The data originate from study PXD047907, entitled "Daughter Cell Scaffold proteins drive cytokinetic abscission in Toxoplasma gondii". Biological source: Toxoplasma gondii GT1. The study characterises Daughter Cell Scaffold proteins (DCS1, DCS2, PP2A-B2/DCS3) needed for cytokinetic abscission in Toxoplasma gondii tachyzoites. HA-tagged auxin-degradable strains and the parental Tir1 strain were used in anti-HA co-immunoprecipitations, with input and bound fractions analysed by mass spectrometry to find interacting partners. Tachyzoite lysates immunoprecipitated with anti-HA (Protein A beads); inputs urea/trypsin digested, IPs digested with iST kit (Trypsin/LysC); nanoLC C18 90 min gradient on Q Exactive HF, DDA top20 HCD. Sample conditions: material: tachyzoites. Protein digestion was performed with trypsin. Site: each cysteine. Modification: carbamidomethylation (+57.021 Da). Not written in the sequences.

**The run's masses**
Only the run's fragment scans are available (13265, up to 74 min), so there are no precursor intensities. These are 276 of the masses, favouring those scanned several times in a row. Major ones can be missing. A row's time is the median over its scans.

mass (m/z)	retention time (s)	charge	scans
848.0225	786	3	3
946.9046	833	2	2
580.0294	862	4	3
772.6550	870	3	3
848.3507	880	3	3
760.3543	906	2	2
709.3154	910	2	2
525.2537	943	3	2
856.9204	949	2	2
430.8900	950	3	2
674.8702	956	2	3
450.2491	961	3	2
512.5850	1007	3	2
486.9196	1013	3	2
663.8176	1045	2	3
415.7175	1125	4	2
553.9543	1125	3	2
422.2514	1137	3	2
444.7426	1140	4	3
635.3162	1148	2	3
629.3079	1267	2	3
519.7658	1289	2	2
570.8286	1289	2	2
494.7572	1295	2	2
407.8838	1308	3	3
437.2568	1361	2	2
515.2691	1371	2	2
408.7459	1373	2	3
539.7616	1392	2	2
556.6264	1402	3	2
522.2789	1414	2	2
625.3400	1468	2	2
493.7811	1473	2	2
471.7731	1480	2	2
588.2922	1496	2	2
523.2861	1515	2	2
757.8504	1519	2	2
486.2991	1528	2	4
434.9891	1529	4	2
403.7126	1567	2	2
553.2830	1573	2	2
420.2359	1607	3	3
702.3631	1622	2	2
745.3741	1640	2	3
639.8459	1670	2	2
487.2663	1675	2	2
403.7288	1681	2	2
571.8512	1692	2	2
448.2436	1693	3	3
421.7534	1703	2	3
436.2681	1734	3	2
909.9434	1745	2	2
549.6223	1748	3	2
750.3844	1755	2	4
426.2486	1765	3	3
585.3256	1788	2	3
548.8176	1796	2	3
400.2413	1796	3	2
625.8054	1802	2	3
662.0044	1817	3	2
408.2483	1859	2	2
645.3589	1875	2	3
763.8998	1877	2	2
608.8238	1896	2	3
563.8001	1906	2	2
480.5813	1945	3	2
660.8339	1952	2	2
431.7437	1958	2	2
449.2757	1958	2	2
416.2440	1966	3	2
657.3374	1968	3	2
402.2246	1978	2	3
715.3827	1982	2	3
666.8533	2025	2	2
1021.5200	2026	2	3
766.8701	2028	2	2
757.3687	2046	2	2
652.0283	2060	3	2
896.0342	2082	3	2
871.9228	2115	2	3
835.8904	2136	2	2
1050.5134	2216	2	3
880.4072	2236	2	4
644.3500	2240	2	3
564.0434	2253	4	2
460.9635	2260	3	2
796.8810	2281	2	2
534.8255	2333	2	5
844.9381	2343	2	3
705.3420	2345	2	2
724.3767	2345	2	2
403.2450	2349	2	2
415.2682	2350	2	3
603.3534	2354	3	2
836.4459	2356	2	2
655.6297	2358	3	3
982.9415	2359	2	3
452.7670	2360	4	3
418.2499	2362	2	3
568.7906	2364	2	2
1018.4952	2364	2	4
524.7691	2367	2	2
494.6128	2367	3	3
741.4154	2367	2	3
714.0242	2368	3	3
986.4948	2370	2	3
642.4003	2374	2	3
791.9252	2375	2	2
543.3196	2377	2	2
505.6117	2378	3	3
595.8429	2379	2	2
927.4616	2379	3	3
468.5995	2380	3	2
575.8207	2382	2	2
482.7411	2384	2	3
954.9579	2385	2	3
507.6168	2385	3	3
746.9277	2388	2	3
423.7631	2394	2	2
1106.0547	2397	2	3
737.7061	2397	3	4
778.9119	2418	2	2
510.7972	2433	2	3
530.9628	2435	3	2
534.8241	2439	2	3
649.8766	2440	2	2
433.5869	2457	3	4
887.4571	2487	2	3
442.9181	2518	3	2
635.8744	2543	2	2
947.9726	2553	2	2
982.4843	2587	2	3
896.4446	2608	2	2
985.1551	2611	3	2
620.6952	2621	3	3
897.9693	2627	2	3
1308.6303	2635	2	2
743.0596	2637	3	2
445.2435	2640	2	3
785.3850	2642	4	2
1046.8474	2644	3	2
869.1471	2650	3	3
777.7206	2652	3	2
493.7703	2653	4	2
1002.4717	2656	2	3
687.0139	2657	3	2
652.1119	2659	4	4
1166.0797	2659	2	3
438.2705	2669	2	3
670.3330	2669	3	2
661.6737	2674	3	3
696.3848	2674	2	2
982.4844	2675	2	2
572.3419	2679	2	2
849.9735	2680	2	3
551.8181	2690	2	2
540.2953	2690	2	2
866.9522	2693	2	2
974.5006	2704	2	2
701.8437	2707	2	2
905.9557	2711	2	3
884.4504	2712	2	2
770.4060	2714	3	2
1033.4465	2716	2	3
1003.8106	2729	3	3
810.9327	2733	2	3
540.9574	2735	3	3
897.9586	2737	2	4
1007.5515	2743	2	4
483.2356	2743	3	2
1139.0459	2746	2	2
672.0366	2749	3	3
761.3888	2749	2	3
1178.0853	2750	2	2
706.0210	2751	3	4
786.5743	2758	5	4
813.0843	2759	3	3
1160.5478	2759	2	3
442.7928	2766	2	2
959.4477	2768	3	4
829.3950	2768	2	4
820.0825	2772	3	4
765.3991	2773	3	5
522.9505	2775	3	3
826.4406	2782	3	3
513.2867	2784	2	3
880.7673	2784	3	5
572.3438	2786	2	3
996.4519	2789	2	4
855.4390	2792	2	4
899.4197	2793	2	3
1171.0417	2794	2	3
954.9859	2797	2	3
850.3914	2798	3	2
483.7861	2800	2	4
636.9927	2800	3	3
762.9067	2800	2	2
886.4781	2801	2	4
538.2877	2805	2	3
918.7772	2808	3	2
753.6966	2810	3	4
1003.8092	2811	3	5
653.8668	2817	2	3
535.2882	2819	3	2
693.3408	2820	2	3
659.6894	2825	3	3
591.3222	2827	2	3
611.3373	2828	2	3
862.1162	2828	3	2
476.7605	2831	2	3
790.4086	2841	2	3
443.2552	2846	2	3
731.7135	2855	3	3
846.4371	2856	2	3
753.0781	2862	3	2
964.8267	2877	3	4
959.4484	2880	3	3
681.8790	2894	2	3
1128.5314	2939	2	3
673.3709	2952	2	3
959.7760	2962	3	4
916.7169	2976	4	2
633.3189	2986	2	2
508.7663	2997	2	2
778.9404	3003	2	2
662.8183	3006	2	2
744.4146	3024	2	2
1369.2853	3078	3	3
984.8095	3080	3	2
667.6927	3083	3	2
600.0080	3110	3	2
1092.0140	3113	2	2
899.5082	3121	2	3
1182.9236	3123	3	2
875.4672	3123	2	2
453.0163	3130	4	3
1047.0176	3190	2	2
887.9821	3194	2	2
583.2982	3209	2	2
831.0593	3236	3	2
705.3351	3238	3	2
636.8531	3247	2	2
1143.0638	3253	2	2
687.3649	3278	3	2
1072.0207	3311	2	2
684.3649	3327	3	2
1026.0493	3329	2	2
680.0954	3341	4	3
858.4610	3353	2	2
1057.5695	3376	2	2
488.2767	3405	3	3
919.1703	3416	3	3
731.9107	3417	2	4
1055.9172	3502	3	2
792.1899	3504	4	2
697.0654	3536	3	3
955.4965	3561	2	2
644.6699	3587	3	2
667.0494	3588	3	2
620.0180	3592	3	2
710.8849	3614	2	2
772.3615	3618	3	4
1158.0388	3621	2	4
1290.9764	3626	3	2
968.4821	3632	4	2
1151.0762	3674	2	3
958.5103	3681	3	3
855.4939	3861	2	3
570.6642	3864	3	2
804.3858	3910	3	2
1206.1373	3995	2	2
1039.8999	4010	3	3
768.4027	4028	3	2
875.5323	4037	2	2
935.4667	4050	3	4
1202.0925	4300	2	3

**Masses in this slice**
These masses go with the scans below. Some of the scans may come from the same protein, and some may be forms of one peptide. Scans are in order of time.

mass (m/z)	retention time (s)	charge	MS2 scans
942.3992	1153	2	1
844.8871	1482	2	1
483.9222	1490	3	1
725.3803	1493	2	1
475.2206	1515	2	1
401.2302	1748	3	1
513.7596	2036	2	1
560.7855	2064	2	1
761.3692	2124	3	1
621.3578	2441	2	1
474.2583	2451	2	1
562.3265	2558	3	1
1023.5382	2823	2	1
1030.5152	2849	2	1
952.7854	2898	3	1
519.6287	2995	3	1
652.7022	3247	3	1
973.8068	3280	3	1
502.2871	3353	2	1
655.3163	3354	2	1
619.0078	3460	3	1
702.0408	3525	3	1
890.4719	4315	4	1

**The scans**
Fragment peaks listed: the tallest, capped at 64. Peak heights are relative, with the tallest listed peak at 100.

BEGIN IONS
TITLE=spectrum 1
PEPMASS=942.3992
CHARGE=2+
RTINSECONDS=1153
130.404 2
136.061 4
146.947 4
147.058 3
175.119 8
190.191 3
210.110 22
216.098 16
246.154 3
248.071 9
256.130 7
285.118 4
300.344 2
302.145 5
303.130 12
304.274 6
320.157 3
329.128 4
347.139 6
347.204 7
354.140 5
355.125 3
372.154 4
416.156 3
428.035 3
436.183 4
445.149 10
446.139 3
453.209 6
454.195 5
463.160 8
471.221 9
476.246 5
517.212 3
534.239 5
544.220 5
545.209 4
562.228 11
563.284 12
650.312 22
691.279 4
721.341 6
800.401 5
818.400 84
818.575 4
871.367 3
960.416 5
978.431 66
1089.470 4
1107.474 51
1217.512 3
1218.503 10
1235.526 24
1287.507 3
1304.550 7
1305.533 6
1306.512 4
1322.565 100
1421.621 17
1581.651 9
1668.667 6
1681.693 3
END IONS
Peptide call: TNSCVSQECPASSETAR - 99%
Protein: deoxyhypusine synthase (TGGT1_235620, S7URL0)
Peak labels: 1322.565 y_12, 818.400 y_8, 978.431 y_9, 1107.474 y_10, 1235.526 y_11, 650.312 y_6, 1421.621 y_13, 216.098 b_2, 303.130 b_3, 563.284 y_5, 562.228 b_5, 445.149 b_4-H2O, 1218.503 y_11-NH3, 248.071 internal-SC, 1581.651 y_14, 175.119 y_1, 463.160 b_4, 347.204 y_3, 1304.550 y_12-H2O, 256.130 internal-PAS, 347.139 internal-SCV, 1305.533 y_12-NH3, 721.341 y_7, 476.246 y_4, 544.220 b_5-H2O, 960.416 y_9-H2O, 800.401 y_8-H2O, 285.118 b_3-H2O, 1089.470 y_10-H2O, 329.128 internal-CPA, 545.209 b_5-NH3, 446.139 b_4-NH3, 246.154 y_2, 416.156 internal-CPAS, 1217.512 y_11-H2O

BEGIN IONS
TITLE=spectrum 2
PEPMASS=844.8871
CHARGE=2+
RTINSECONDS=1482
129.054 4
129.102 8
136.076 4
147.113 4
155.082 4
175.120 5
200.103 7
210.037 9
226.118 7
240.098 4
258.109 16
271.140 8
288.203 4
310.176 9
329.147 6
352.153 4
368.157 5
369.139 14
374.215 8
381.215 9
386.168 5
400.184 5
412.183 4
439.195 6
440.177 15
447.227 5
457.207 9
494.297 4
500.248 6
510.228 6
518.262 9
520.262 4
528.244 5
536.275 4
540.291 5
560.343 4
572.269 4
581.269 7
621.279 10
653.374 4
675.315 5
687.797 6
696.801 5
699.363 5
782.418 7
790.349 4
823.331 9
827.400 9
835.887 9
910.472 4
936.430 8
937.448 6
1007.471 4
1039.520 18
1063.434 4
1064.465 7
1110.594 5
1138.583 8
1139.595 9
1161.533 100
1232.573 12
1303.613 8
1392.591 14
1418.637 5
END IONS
Peptide call: QAADAAPGALSDCTGGAR - 99%
Protein: Uncharacterized protein (TGGT1_228150, S7UXP4)
Peak labels: 1161.533 y_12, 258.109 internal-AAD, 440.177 b_5-NH3, 369.139 b_4-NH3, 1232.573 y_13, 621.279 y_6, 823.331 y_8, 457.207 b_5, 835.887 precursor-H2O++, 936.430 y_9, 271.140 b_3, 1303.613 y_14, 581.269 y_12++, 200.103 b_2, 226.118 internal-APG, 510.228 b_6-H2O, 439.195 b_5-H2O, 329.147 internal-AADA, 500.248 a_6, 175.120 y_1, 528.244 b_6, 1418.637 y_15, 368.157 b_4-H2O, 386.168 b_4, 155.082 internal-PG, 1007.471 y_10, 572.269 y_12-H2O++

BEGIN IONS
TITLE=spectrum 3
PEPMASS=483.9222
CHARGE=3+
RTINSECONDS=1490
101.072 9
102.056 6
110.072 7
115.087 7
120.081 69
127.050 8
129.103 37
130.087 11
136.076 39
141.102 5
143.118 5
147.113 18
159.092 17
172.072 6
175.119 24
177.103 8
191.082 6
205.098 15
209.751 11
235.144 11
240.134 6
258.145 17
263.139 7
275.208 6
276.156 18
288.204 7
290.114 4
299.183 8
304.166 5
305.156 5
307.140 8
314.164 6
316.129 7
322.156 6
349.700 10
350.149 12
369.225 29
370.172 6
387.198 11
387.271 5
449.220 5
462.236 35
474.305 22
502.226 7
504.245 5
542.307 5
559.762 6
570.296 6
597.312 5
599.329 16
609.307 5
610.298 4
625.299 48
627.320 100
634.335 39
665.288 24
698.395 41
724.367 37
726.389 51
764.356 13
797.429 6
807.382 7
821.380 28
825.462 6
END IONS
Peptide call: AARPSSGVVYWEK - 99%
Protein: ubiquitinyl hydrolase 1 (TGGT1_229650, A0A125YQX3)
Peak labels: 627.320 b_7, 726.389 b_8, 625.299 y_4, 698.395 a_8, 136.076 imm. Y, 129.103 y_1-H2O, 724.367 y_5, 462.236 y_3, 276.156 y_2, 147.113 y_1, 258.145 y_2-H2O, 159.092 imm. W, 599.329 a_7, 350.149 internal-YW, 235.144 internal-VY-CO, 130.087 y_1-NH3, 299.183 b_3, 316.129 internal-WE, 263.139 internal-VY, 115.087 a_2, 825.462 b_9, 322.156 internal-YW-CO, 314.164 b_7++, 570.296 b_6, 102.056 imm. E, 609.307 b_7-H2O, 305.156 b_7-H2O++, 542.307 a_6, 449.220 internal-VYW, 610.298 b_7-NH3

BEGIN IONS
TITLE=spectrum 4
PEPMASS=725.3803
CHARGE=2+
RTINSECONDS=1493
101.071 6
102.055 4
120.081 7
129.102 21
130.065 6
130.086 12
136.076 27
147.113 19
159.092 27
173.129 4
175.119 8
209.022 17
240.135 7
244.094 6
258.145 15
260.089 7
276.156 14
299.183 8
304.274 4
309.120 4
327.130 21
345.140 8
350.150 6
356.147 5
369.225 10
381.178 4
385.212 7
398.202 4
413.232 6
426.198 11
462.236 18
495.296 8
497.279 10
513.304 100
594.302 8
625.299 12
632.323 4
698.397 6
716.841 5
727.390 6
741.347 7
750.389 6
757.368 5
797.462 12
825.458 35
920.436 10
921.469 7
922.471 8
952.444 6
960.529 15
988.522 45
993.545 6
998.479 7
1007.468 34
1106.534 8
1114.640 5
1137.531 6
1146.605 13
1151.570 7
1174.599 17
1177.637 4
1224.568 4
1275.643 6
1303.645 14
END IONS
Same neutral mass as scan 3, in a different charge state and at about the same time. Shared peaks include that scan's b_3, b_9, y_1, y_2, y_3 and y_4.
Peptide call: AARPSSGVVYWEK - 90%
Protein: ubiquitinyl hydrolase 1 (TGGT1_229650, A0A125YQX3)
Peak labels: 988.522 b_10, 825.458 b_9, 136.076 imm. Y, 159.092 imm. W, 129.102 y_1-H2O, 147.113 y_1, 462.236 y_3, 1174.599 b_11, 258.145 y_2-H2O, 960.529 a_10, 1303.645 b_12, 276.156 y_2, 1146.605 a_11, 797.462 a_9, 625.299 y_4, 130.086 y_1-NH3, 299.183 b_3, 1151.570 y_10, 413.232 b_9++, 1275.643 a_12, 102.055 imm. E

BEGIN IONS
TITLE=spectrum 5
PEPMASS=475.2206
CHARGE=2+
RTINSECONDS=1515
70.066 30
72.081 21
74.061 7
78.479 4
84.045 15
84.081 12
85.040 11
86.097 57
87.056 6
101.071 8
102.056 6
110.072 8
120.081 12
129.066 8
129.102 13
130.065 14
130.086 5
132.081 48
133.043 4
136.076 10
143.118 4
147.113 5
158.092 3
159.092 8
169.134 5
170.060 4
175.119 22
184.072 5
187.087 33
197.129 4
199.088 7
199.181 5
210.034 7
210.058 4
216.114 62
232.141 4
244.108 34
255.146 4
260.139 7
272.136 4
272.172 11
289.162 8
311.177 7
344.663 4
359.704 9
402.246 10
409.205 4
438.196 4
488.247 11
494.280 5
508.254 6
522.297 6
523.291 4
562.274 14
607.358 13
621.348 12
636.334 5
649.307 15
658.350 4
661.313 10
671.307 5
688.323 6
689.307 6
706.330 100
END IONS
Peptide call: GWGSCLNR - 99%
Protein: Ribosomal protein RPL23 (TGGT1_312090, A0A125YJR6)
Peak labels: 706.330 y_6, 216.114 a_2, 86.097 imm. L/I, 244.108 b_2, 175.119 y_1, 649.307 y_5, 562.274 y_4, 402.246 y_3, 289.162 y_2, 159.092 imm. W, 688.323 y_6-H2O, 689.307 y_6-NH3, 87.056 imm. N, 272.136 y_2-NH3, 438.196 y_7-NH3++, 133.043 imm. C(cam), 344.663 y_6-H2O++, 158.092 y_1-NH3

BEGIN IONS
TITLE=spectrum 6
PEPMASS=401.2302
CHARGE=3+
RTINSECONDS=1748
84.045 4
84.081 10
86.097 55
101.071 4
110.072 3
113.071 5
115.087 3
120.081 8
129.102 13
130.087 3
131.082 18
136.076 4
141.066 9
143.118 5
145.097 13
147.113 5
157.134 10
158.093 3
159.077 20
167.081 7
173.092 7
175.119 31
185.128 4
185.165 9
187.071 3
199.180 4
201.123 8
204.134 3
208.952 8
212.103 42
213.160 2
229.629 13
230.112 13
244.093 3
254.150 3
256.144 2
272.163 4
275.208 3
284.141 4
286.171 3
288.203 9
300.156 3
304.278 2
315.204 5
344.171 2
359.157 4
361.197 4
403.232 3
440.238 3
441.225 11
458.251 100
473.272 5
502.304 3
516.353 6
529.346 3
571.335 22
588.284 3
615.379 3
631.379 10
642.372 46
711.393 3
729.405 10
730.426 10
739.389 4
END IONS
Peptide call: unknown

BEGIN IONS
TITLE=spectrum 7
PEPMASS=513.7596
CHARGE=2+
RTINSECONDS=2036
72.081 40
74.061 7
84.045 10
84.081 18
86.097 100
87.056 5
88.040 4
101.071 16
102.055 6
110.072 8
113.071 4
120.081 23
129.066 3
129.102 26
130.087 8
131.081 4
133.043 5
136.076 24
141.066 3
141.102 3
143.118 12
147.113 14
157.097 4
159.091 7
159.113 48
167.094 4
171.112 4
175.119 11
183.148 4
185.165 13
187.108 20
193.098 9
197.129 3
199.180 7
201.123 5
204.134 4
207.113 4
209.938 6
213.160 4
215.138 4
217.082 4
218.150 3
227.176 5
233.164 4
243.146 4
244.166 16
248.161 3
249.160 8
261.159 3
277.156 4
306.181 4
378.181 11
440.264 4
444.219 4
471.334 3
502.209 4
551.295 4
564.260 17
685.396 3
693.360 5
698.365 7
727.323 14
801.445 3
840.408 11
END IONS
Peptide call: SVLYWCAK - 99%
Protein: deoxyhypusine synthase (TGGT1_235620, S7URL0)
Peak labels: 86.097 imm. L/I, 159.113 a_2, 72.081 imm. V, 129.102 y_1-H2O, 136.076 imm. Y, 187.108 b_2, 84.081 imm. K-NH3, 564.260 y_4, 147.113 y_1, 727.323 y_5, 185.165 internal-VL-CO, 378.181 y_3, 840.408 y_6, 130.087 y_1-NH3, 249.160 internal-LY-CO, 159.091 imm. W, 201.123 y_2-NH3, 133.043 imm. C(cam), 277.156 internal-LY, 213.160 internal-VL, 218.150 y_2

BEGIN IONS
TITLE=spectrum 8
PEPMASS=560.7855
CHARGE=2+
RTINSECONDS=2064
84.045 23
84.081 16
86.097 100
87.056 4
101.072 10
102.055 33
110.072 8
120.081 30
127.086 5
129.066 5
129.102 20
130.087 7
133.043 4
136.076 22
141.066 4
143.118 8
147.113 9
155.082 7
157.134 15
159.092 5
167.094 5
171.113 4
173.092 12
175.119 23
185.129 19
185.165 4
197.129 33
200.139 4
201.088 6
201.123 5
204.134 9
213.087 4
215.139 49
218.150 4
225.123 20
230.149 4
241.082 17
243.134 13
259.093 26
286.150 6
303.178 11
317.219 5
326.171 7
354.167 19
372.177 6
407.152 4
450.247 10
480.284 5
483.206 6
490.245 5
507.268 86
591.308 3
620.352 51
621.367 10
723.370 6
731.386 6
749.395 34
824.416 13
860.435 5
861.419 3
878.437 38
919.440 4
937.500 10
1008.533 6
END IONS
Peptide call: ELEELGFQR - 99%
Protein: ubiquitinyl hydrolase 1 (TGGT1_229650, A0A125YQX3)
Peak labels: 86.097 imm. L/I, 507.268 y_4, 620.352 y_5, 215.139 a_2, 878.437 y_7, 749.395 y_6, 102.055 a_1, 120.081 imm. F, 259.093 internal-EE, 84.045 imm. E-H2O, 175.119 y_1, 225.123 b_2-H2O, 354.167 b_3-H2O, 241.082 internal-EE-H2O, 243.134 b_2, 303.178 y_2, 450.247 y_3, 101.072 imm. Q, 143.118 internal-LG-CO, 483.206 b_4-H2O, 731.386 y_6-H2O, 286.150 y_2-NH3, 372.177 b_3, 490.245 y_4-NH3, 860.435 y_7-H2O, 171.113 internal-LG

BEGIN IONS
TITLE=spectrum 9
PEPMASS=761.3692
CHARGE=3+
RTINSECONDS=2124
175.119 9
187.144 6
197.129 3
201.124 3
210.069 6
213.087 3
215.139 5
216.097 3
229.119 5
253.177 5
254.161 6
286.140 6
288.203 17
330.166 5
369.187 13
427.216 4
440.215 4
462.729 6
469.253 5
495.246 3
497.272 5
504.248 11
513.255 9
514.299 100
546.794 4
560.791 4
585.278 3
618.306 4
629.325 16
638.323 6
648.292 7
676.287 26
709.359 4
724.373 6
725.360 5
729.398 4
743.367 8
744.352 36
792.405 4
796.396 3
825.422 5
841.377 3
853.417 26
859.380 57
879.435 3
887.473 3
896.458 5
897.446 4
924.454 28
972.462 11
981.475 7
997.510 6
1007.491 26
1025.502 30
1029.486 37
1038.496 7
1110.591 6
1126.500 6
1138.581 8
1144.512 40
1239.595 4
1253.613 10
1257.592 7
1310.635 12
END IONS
Peptide call: GASPRPSAEATLDGLDDDPELR - 99%
Protein: ubiquitinyl hydrolase 1 (TGGT1_229650, A0A125YQX3)
Peak labels: 514.299 y_4, 859.380 y_7, 1144.512 y_10, 1029.486 y_9, 744.352 y_6, 1025.502 b_11, 924.454 b_10, 853.417 b_9, 1007.491 b_11-H2O, 288.203 y_2, 629.325 y_5, 1310.635 b_14, 972.462 y_8, 504.248 b_11-H2O++, 1253.613 b_13, 175.119 y_1, 513.255 b_11++, 1138.581 b_12, 1257.592 y_11, 187.144 internal-TL-CO, 997.510 a_11, 724.373 b_8, 254.161 internal-PR, 462.729 b_10++, 286.140 internal-LDG, 638.323 internal-PRPSAE, 1110.591 a_12, 1126.500 y_10-H2O, 896.458 a_10, 469.253 b_5, 330.166 internal-TLD, 215.139 internal-TL, 497.272 y_4-NH3, 825.422 a_9, 229.119 internal-LD, 618.306 b_13-H2O++, 427.216 b_9++, 560.791 b_12-H2O++, 1239.595 y_11-H2O, 216.097 b_3, 213.087 internal-DP, 201.124 internal-LD-CO, 197.129 internal-TL-H2O, 841.377 y_7-H2O

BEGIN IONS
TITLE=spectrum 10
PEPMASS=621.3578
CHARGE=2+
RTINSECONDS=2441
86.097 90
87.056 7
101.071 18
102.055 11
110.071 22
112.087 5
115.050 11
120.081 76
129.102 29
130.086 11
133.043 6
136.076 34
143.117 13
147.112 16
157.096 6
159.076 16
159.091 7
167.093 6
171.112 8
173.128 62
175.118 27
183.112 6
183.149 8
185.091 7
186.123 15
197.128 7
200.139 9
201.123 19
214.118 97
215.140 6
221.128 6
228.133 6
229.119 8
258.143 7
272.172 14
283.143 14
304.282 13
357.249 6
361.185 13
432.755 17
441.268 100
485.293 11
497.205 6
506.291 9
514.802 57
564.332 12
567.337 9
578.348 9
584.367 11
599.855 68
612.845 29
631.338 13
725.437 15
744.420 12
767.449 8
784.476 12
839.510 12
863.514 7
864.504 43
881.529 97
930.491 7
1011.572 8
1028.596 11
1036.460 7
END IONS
Peptide call: no peptide assigned

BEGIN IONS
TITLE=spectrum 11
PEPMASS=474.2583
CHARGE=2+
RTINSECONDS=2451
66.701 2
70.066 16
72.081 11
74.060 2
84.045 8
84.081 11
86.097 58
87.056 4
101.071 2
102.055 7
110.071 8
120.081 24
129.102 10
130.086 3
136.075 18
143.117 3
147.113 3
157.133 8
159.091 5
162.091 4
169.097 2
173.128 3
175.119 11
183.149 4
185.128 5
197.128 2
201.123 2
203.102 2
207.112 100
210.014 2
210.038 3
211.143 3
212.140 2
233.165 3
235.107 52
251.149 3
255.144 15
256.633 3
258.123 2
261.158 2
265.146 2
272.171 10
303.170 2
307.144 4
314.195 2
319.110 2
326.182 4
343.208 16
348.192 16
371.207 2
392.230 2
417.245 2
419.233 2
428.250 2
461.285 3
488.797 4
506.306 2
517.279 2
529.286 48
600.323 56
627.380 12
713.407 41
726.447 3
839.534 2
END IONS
Peptide call: SFLAWAPR - 99%
Protein: ubiquitinyl hydrolase 1 (TGGT1_229650, A0A125YQX3)
Peak labels: 207.112 a_2, 86.097 imm. L/I, 600.323 y_5, 235.107 b_2, 529.286 y_4, 713.407 y_6, 120.081 imm. F, 70.066 imm. P, 343.208 y_3, 348.192 b_3, 255.144 y_2-NH3, 175.119 y_1, 272.171 y_2, 157.133 internal-LA-CO, 159.091 imm. W, 185.128 internal-LA, 326.182 y_3-NH3, 256.633 y_4-NH3++, 233.165 internal-FL-CO, 265.146 y_4++, 371.207 internal-LAW, 258.123 internal-AW, 261.158 internal-FL, 169.097 internal-AP

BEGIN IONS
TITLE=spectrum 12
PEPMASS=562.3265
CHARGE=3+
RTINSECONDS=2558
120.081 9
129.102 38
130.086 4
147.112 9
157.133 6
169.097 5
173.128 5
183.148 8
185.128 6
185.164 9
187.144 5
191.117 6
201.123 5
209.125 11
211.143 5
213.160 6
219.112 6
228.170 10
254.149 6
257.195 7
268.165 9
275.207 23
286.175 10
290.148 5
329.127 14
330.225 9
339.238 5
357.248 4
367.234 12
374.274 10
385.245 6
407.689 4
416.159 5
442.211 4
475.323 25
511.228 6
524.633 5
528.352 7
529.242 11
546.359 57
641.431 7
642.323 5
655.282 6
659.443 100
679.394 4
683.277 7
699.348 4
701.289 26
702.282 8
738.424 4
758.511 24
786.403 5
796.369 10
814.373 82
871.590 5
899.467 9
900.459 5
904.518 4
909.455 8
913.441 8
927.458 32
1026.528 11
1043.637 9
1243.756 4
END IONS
Peptide call: LPACSLGDLVLATVKK - 95%
Protein: Ribosomal protein RPL23 (TGGT1_312090, A0A125YJR6)
Peak labels: 659.443 y_6, 814.373 b_8, 546.359 y_5, 129.102 y_1-H2O, 927.458 b_9, 475.323 y_4, 758.511 y_7, 275.207 y_2, 329.127 internal-PAC, 1026.528 b_10, 529.242 b_5, 796.369 b_8-H2O, 374.274 y_3, 228.170 internal-VK, 286.175 internal-LAT, 268.165 internal-LAT-H2O, 147.112 y_1, 899.467 a_9, 330.225 y_6++, 185.164 internal-LV-CO, 1043.637 y_10, 183.148 a_2, 909.455 b_9-H2O, 257.195 y_2-H2O, 528.352 y_5-H2O, 641.431 y_6-H2O, 185.128 internal-LA, 385.245 internal-VLAT, 213.160 internal-LV, 511.228 b_5-H2O, 157.133 internal-LA-CO, 642.323 b_6, 201.123 internal-SL, 173.128 internal-SL-CO, 524.633 y_15+++, 416.159 internal-PACS, 169.097 internal-PA, 211.143 b_2, 871.590 y_8, 130.086 y_1-NH3, 1243.756 y_12, 442.211 b_4, 699.348 b_7, 357.248 y_3-NH3

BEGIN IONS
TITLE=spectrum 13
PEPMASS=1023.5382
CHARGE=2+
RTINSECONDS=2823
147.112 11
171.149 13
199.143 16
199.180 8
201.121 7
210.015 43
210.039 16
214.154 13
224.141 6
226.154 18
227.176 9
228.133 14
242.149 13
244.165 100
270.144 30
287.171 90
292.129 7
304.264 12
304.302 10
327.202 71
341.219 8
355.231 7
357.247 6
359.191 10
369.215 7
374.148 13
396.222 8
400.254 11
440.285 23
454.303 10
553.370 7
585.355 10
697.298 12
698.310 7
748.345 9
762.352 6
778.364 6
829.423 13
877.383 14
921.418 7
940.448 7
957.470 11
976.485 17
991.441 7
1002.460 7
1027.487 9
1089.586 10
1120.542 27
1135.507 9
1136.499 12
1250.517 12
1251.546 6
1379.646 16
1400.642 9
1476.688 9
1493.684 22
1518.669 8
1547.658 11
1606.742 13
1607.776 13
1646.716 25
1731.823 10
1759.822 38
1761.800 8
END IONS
Peptide call: VVQLLNCVYQEDLIDPK - 99%
Protein: Splicing factor U2AF subunit (TGGT1_234520, A0A125YRC0)
Peak labels: 244.165 y_2, 327.202 b_3, 1120.542 y_9, 440.285 b_4, 1493.684 y_12, 226.154 y_2-H2O, 199.143 b_2, 1379.646 y_11, 171.149 a_2, 374.148 internal-NCV, 829.423 y_7, 147.112 y_1, 359.191 y_3, 1089.586 b_9, 585.355 y_5, 454.303 internal-VQLL, 341.219 internal-VQL, 940.448 y_8-NH3, 553.370 b_5, 355.231 internal-QLL

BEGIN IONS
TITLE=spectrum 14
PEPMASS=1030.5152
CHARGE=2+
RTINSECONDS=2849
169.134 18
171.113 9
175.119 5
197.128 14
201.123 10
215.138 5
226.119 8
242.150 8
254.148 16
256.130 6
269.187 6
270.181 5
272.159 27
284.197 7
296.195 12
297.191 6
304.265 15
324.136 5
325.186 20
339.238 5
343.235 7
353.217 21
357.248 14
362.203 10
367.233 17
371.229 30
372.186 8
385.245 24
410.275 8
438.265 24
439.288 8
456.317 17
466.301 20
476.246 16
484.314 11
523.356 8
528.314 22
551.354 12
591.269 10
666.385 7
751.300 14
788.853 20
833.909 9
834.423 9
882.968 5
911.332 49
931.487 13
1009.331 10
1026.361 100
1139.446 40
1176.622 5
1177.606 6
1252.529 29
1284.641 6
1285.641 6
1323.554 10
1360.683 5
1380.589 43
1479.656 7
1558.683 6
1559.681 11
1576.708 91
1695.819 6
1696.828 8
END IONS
Peptide call: VTLGLPVGALIN[+0.9840]CCDNSGAK - 99%
Protein: Ribosomal protein RPL23 (TGGT1_312090, A0A125YJR6)
Peak labels: 1026.361 y_9, 1576.708 y_15, 911.332 y_8, 1380.589 y_13, 1139.446 y_10, 371.229 b_4, 1252.529 y_11, 272.159 internal-TLG, 385.245 internal-TLGL, 353.217 b_4-H2O, 788.853 y_15++, 466.301 b_5-H2O, 325.186 internal-PVGA, 169.134 internal-PV-CO, 367.233 internal-GLPV, 456.317 a_5, 476.246 y_5, 254.148 internal-PVG, 751.300 y_7, 197.128 internal-PV, 296.195 b_3-H2O, 551.354 internal-PVGALI, 484.314 b_5, 1559.681 y_15-NH3, 362.203 y_4, 201.123 b_2, 1009.331 y_9-NH3, 1323.554 y_12, 591.269 y_6, 171.113 internal-LG, 242.150 internal-GAL, 284.197 internal-LGL, 1479.656 y_14, 343.235 a_4, 1558.683 y_15-H2O, 215.138 internal-TL

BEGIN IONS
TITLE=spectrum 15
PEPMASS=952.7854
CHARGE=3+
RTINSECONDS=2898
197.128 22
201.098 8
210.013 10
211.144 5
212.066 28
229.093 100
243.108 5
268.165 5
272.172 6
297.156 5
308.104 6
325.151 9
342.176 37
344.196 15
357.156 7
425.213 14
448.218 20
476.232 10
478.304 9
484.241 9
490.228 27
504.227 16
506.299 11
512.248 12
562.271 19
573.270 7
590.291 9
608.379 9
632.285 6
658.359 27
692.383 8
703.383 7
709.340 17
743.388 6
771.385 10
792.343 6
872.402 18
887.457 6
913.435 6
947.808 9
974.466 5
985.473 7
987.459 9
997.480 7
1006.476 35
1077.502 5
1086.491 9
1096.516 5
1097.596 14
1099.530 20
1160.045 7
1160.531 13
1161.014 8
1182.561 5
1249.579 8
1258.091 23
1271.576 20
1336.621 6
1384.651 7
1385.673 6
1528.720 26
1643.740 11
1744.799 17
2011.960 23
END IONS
Peptide call: NNIPVFCPGLTDGSLGDNLYFHSYR - 99%
Protein: deoxyhypusine synthase (TGGT1_235620, S7URL0)
Peak labels: 229.093 b_2, 342.176 b_3, 1006.476 y_18++, 212.066 b_2-NH3, 1528.720 y_13, 2011.960 y_18, 1258.091 y_22++, 197.128 internal-PV, 1099.530 y_8, 1271.576 y_10, 562.271 y_4, 872.402 y_6, 1744.799 y_15, 709.340 y_5, 504.227 internal-PVFC, 344.196 internal-PVF, 425.213 y_3, 1643.740 y_14, 1086.491 y_19++, 484.241 y_7-H2O++, 325.151 b_3-NH3, 201.098 a_2, 1249.579 y_22-NH3++, 1384.651 y_11, 997.480 y_18-H2O++, 308.104 internal-FC, 211.144 internal-IP, 268.165 internal-PGL

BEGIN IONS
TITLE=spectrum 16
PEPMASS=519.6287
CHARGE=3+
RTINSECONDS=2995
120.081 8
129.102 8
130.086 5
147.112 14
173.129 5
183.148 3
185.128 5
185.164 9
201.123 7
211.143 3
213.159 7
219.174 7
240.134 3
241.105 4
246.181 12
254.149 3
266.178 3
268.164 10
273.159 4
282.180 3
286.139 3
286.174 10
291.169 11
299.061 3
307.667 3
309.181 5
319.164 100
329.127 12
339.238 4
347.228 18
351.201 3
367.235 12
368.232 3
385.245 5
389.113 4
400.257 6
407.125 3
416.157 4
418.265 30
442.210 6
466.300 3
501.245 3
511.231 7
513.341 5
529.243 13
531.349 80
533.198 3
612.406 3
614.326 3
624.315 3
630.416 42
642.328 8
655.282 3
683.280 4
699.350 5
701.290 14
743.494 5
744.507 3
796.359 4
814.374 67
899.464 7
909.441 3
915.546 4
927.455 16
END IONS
Relative to scan 12, the neutral mass is about 128.09 Da lighter. Recurring here: that scan's b_2, b_4, b_5, b_6, b_7, b_8, b_9 and y_1. Moved by the same mass, divided by the ion's charge: that scan's y_3 to 246.181 (y_2 here), y_4 to 347.228 (y_3 here), y_5 to 418.265 (y_4 here), y_6 to 531.349 (y_5 here), y_6++ to 266.178 (y_5++ here).
Peptide call: LPACSLGDLVLATVK - 98%
Protein: Ribosomal protein RPL23 (TGGT1_312090, A0A125YJR6)
Peak labels: 531.349 y_5, 814.374 b_8, 630.416 y_6, 418.265 y_4, 347.228 y_3, 927.455 b_9, 147.112 y_1, 529.243 b_5, 246.181 y_2, 329.127 internal-PAC, 286.174 internal-LAT, 268.164 internal-LAT-H2O, 185.164 internal-LV-CO, 129.102 y_1-H2O, 642.328 b_6, 511.231 b_5-H2O, 201.123 y_4-NH3++, 213.159 internal-LV, 899.464 a_9, 442.210 b_4, 400.257 y_4-H2O, 130.086 y_1-NH3, 699.350 b_7, 513.341 y_5-H2O, 385.245 internal-VLAT, 185.128 internal-LA, 743.494 y_7, 416.157 internal-PACS, 796.359 b_8-H2O, 915.546 y_9, 286.139 internal-LGD, 211.143 b_2, 183.148 a_2, 501.245 a_5, 266.178 y_5++, 624.315 b_6-H2O, 612.406 y_6-H2O, 282.180 b_3, 909.441 b_9-H2O

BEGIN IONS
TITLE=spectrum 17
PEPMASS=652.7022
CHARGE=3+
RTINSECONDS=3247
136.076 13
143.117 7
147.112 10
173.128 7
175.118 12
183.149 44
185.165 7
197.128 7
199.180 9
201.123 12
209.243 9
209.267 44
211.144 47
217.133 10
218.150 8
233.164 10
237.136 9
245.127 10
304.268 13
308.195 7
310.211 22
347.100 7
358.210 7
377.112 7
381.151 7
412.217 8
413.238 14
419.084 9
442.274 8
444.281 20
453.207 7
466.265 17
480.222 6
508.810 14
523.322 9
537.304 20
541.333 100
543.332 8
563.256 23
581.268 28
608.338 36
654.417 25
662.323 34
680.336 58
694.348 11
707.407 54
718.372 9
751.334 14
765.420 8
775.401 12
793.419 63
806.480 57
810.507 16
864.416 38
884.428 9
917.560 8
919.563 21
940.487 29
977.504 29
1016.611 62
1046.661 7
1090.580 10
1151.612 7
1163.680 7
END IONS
Peptide call: VHGDATVLFPLVVAATFAK - 99%
Protein: deoxyhypusine synthase (TGGT1_235620, S7URL0)
Peak labels: 793.419 b_8, 1016.611 y_10, 680.336 b_7, 806.480 y_8, 707.407 y_7, 211.144 internal-PL, 183.149 internal-PL-CO, 608.338 y_6, 662.323 b_7-H2O, 940.487 b_9, 581.268 b_6, 563.256 b_6-H2O, 310.211 internal-PLV, 919.563 y_9, 537.304 y_5, 466.265 y_4, 508.810 y_10++, 775.401 b_8-H2O, 201.123 y_2-NH3, 147.112 y_1, 245.127 internal-FP, 217.133 internal-FP-CO, 237.136 b_2, 765.420 a_8, 218.150 y_2, 381.151 internal-HGDA, 358.210 internal-LFP, 1163.680 y_11, 480.222 b_5

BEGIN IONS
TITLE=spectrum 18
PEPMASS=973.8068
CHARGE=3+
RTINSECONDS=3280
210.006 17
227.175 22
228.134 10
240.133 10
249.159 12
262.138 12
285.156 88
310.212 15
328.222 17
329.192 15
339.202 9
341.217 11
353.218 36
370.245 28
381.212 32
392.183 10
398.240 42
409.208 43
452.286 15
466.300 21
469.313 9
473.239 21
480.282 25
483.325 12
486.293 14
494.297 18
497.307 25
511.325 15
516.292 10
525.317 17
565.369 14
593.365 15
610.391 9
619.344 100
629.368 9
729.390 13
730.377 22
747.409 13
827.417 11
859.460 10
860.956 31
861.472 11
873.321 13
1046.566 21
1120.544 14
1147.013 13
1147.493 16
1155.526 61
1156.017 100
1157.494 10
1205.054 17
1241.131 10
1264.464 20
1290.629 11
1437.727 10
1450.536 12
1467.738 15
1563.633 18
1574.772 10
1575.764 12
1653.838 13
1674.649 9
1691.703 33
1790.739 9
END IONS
Peptide call: IGNLLVPNSNYCHFEDWIQPIFDK - 99%
Protein: deoxyhypusine synthase (TGGT1_235620, S7URL0)
Peak labels: 619.344 y_5, 285.156 b_3, 1155.526 y_18++, 409.208 y_3, 398.240 b_4, 381.212 b_4-NH3, 370.245 a_4, 730.377 y_6-NH3, 227.175 internal-LL, 1046.566 y_8, 473.239 internal-PIFD, 494.297 b_5-NH3, 1205.054 y_19++, 452.286 internal-IQPI, 593.365 b_6-NH3, 310.212 internal-LVP, 511.325 b_5, 747.409 y_6, 1147.013 y_18-NH3++, 729.390 y_6-H2O, 1575.764 y_12 M+1, 262.138 y_2, 341.217 internal-NLL, 1290.629 y_10, 1574.772 y_12, 392.183 y_3-NH3, 228.134 internal-NL, 339.202 internal-IQP, 610.391 b_6

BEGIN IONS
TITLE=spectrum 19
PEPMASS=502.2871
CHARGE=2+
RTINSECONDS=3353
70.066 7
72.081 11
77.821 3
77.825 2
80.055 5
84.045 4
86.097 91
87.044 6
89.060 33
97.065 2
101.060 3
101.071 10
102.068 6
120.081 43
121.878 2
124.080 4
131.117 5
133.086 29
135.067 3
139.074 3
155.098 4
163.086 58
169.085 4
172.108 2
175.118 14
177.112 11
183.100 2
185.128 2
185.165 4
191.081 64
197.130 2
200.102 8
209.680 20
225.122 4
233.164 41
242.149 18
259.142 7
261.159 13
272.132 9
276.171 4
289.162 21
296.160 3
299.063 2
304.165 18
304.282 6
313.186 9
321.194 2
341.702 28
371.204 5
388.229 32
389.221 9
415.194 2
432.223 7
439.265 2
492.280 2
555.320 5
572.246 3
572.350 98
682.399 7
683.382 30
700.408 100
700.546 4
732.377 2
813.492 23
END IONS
Peptide call: no peptide assigned

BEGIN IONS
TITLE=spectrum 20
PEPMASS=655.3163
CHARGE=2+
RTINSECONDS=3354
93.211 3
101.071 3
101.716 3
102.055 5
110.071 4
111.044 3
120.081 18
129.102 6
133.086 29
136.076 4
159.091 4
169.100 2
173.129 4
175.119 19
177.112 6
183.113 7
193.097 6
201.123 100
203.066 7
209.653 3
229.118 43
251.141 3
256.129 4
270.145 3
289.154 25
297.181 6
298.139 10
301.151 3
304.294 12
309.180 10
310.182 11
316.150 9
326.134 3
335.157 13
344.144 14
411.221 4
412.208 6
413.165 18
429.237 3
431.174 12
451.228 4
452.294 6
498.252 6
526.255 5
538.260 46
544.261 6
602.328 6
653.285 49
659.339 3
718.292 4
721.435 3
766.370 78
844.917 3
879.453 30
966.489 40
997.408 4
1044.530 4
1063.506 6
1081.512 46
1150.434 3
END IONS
Peptide call: DLDSLLDSFER - 99%
Protein: deoxyhypusine synthase (TGGT1_235620, S7URL0)
Peak labels: 201.123 a_2, 766.370 y_6, 653.285 y_5, 538.260 y_4, 1081.512 y_9, 229.118 b_2, 966.489 y_8, 879.453 y_7, 175.119 y_1, 120.081 imm. F, 413.165 b_4-H2O, 344.144 b_3, 431.174 b_4, 316.150 a_3, 203.066 internal-DS, 1063.506 y_9-H2O, 544.261 b_5, 102.055 imm. E, 451.228 y_3, 326.134 b_3-H2O

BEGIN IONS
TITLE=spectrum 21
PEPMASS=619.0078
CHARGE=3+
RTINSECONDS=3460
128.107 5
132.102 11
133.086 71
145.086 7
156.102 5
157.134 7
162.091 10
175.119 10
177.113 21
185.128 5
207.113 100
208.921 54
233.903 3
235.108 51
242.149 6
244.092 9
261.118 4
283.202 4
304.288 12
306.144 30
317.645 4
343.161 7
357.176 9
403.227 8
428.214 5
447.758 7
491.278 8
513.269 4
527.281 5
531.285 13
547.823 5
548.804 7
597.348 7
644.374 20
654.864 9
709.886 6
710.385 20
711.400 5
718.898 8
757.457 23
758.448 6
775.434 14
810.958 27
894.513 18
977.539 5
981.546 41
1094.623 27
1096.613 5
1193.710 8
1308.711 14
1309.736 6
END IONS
Peptide call: SFALQDVLSHLLQVER - 99%
Protein: Uncharacterized protein (TGGT1_202760, A0A125YWT6)
Peak labels: 207.113 a_2, 235.108 b_2, 981.546 y_8, 306.144 b_3, 810.958 y_14++, 1094.623 y_9, 757.457 y_6, 710.385 y_12-NH3++, 644.374 y_5, 894.513 y_7, 775.434 y_13++, 1308.711 y_11, 531.285 y_4, 175.119 y_1, 244.092 internal-QD, 357.176 internal-LQD, 654.864 y_11++, 1193.710 y_10, 403.227 y_3, 718.898 y_12++, 491.278 y_8++, 447.758 y_7++, 343.161 internal-QDV, 157.134 internal-AL-CO, 597.348 y_10++, 709.886 y_12-H2O++, 242.149 internal-LQ, 547.823 y_9++, 185.128 internal-AL, 428.214 internal-ALQD, 513.269 y_4-H2O

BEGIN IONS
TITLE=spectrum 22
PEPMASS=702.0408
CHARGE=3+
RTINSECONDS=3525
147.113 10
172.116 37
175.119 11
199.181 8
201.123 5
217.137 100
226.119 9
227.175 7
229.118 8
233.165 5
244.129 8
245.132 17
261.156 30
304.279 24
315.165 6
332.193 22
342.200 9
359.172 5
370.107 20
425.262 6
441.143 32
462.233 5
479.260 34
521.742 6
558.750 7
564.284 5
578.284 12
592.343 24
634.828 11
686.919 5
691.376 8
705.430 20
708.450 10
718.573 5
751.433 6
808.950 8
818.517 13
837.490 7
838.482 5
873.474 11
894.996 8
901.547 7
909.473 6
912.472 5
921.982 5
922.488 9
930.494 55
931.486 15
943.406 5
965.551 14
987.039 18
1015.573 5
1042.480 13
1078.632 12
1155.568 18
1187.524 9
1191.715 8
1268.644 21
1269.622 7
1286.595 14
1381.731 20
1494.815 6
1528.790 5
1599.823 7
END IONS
Peptide call: MLNEDELRDAVLLIFANK - 99%
Protein: ADP ribosylation factor ARF1 (TGGT1_276140, S7UMN8)
Peak labels: 217.137 a_2, 930.494 y_16++, 479.260 y_4, 261.156 y_2, 592.343 y_5, 332.193 y_3, 705.430 y_6, 987.039 y_17++, 245.132 b_2, 1286.595 b_11, 818.517 y_7, 873.474 y_15++, 147.113 y_1, 1187.524 b_10, 922.488 b_16++, 808.950 y_14++, 199.181 internal-LL-CO, 244.129 y_2-NH3, 227.175 internal-LL, 558.750 b_9++, 315.165 y_3-NH3, 751.433 y_13++, 462.233 y_4-NH3, 686.919 y_12++, 359.172 b_3, 921.982 y_16-NH3++

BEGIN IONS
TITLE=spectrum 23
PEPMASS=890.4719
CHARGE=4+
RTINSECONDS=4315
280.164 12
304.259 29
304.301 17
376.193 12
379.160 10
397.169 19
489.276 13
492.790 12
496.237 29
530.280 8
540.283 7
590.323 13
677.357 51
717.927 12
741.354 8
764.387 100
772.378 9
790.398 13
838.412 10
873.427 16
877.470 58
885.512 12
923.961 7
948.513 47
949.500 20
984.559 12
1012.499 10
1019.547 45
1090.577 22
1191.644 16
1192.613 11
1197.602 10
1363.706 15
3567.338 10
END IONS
Peptide call: DTPTVYLTPLVLGAAQDQVAAATATAAAISSTLNSR - 90%
Protein: Splicing factor U2AF subunit (TGGT1_234520, A0A125YRC0)
Peak labels: 764.387 y_7, 877.470 y_8, 677.357 y_6, 948.513 y_9, 1019.547 y_10, 496.237 b_5-H2O, 1090.577 y_11, 397.169 b_4-H2O, 1191.644 y_12, 873.427 b_8-H2O, 1363.706 y_14, 590.323 y_5, 489.276 y_4, 790.398 b_7, 376.193 y_3, 772.378 b_7-H2O

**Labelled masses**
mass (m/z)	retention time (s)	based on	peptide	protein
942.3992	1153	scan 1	TNSCVSQECPASSETAR	deoxyhypusine synthase (S7URL0)
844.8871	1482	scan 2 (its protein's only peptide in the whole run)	QAADAAPGALSDCTGGAR	Uncharacterized protein (S7UXP4) (rests on one peptide)
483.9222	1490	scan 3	AARPSSGVVYWEK	ubiquitinyl hydrolase 1 (A0A125YQX3)
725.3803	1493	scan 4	AARPSSGVVYWEK	ubiquitinyl hydrolase 1 (A0A125YQX3)
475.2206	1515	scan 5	GWGSCLNR	Ribosomal protein RPL23 (A0A125YJR6)
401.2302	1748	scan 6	unassigned	-
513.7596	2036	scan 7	SVLYWCAK	deoxyhypusine synthase (S7URL0)
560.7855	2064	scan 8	ELEELGFQR	ubiquitinyl hydrolase 1 (A0A125YQX3)
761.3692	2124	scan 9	GASPRPSAEATLDGLDDDPELR	ubiquitinyl hydrolase 1 (A0A125YQX3)
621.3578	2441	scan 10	unassigned	-
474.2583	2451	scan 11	SFLAWAPR	ubiquitinyl hydrolase 1 (A0A125YQX3)
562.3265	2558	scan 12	LPACSLGDLVLATVKK	Ribosomal protein RPL23 (A0A125YJR6)
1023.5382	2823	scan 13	VVQLLNCVYQEDLIDPK	Splicing factor U2AF subunit (A0A125YRC0)
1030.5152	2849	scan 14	VTLGLPVGALIN[+0.9840]CCDNSGAK	Ribosomal protein RPL23 (A0A125YJR6)
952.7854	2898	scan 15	NNIPVFCPGLTDGSLGDNLYFHSYR	deoxyhypusine synthase (S7URL0)
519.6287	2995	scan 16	LPACSLGDLVLATVK	Ribosomal protein RPL23 (A0A125YJR6)
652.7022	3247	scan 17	VHGDATVLFPLVVAATFAK	deoxyhypusine synthase (S7URL0)
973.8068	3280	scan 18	IGNLLVPNSNYCHFEDWIQPIFDK	deoxyhypusine synthase (S7URL0)
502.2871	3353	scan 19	unassigned	-
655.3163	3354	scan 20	DLDSLLDSFER	deoxyhypusine synthase (S7URL0)
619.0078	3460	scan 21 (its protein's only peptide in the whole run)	SFALQDVLSHLLQVER	Uncharacterized protein (A0A125YWT6) (rests on one peptide)
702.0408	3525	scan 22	MLNEDELRDAVLLIFANK	ADP ribosylation factor ARF1 (S7UMN8)
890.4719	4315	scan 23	DTPTVYLTPLVLGAAQDQVAAATATAAAISSTLNSR	Splicing factor U2AF subunit (A0A125YRC0)

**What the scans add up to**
- Scans 1, 7, 15, 17, 18 and 20: 6 peptides of deoxyhypusine synthase (TGGT1_235620, S7URL0). These scans cover residues 33-49, 117-127, 244-267, 310-342 and 430-448 of its 457 residues.
- Scans 3, 4, 8, 9 and 11: 4 peptides of ubiquitinyl hydrolase 1 (TGGT1_229650, A0A125YQX3). These scans cover residues 5-17, 231-238, 266-287 and 395-403 of its 412 residues.
- Scans 5, 12, 14 and 16: 4 peptides of Ribosomal protein RPL23 (TGGT1_312090, A0A125YJR6). These scans cover residues 15-34 and 43-66 of its 139 residues.
- Scans 13 and 23: 2 peptides of Splicing factor U2AF subunit (TGGT1_234520, A0A125YRC0). These scans cover residues 101-136 and 451-467 of its 553 residues.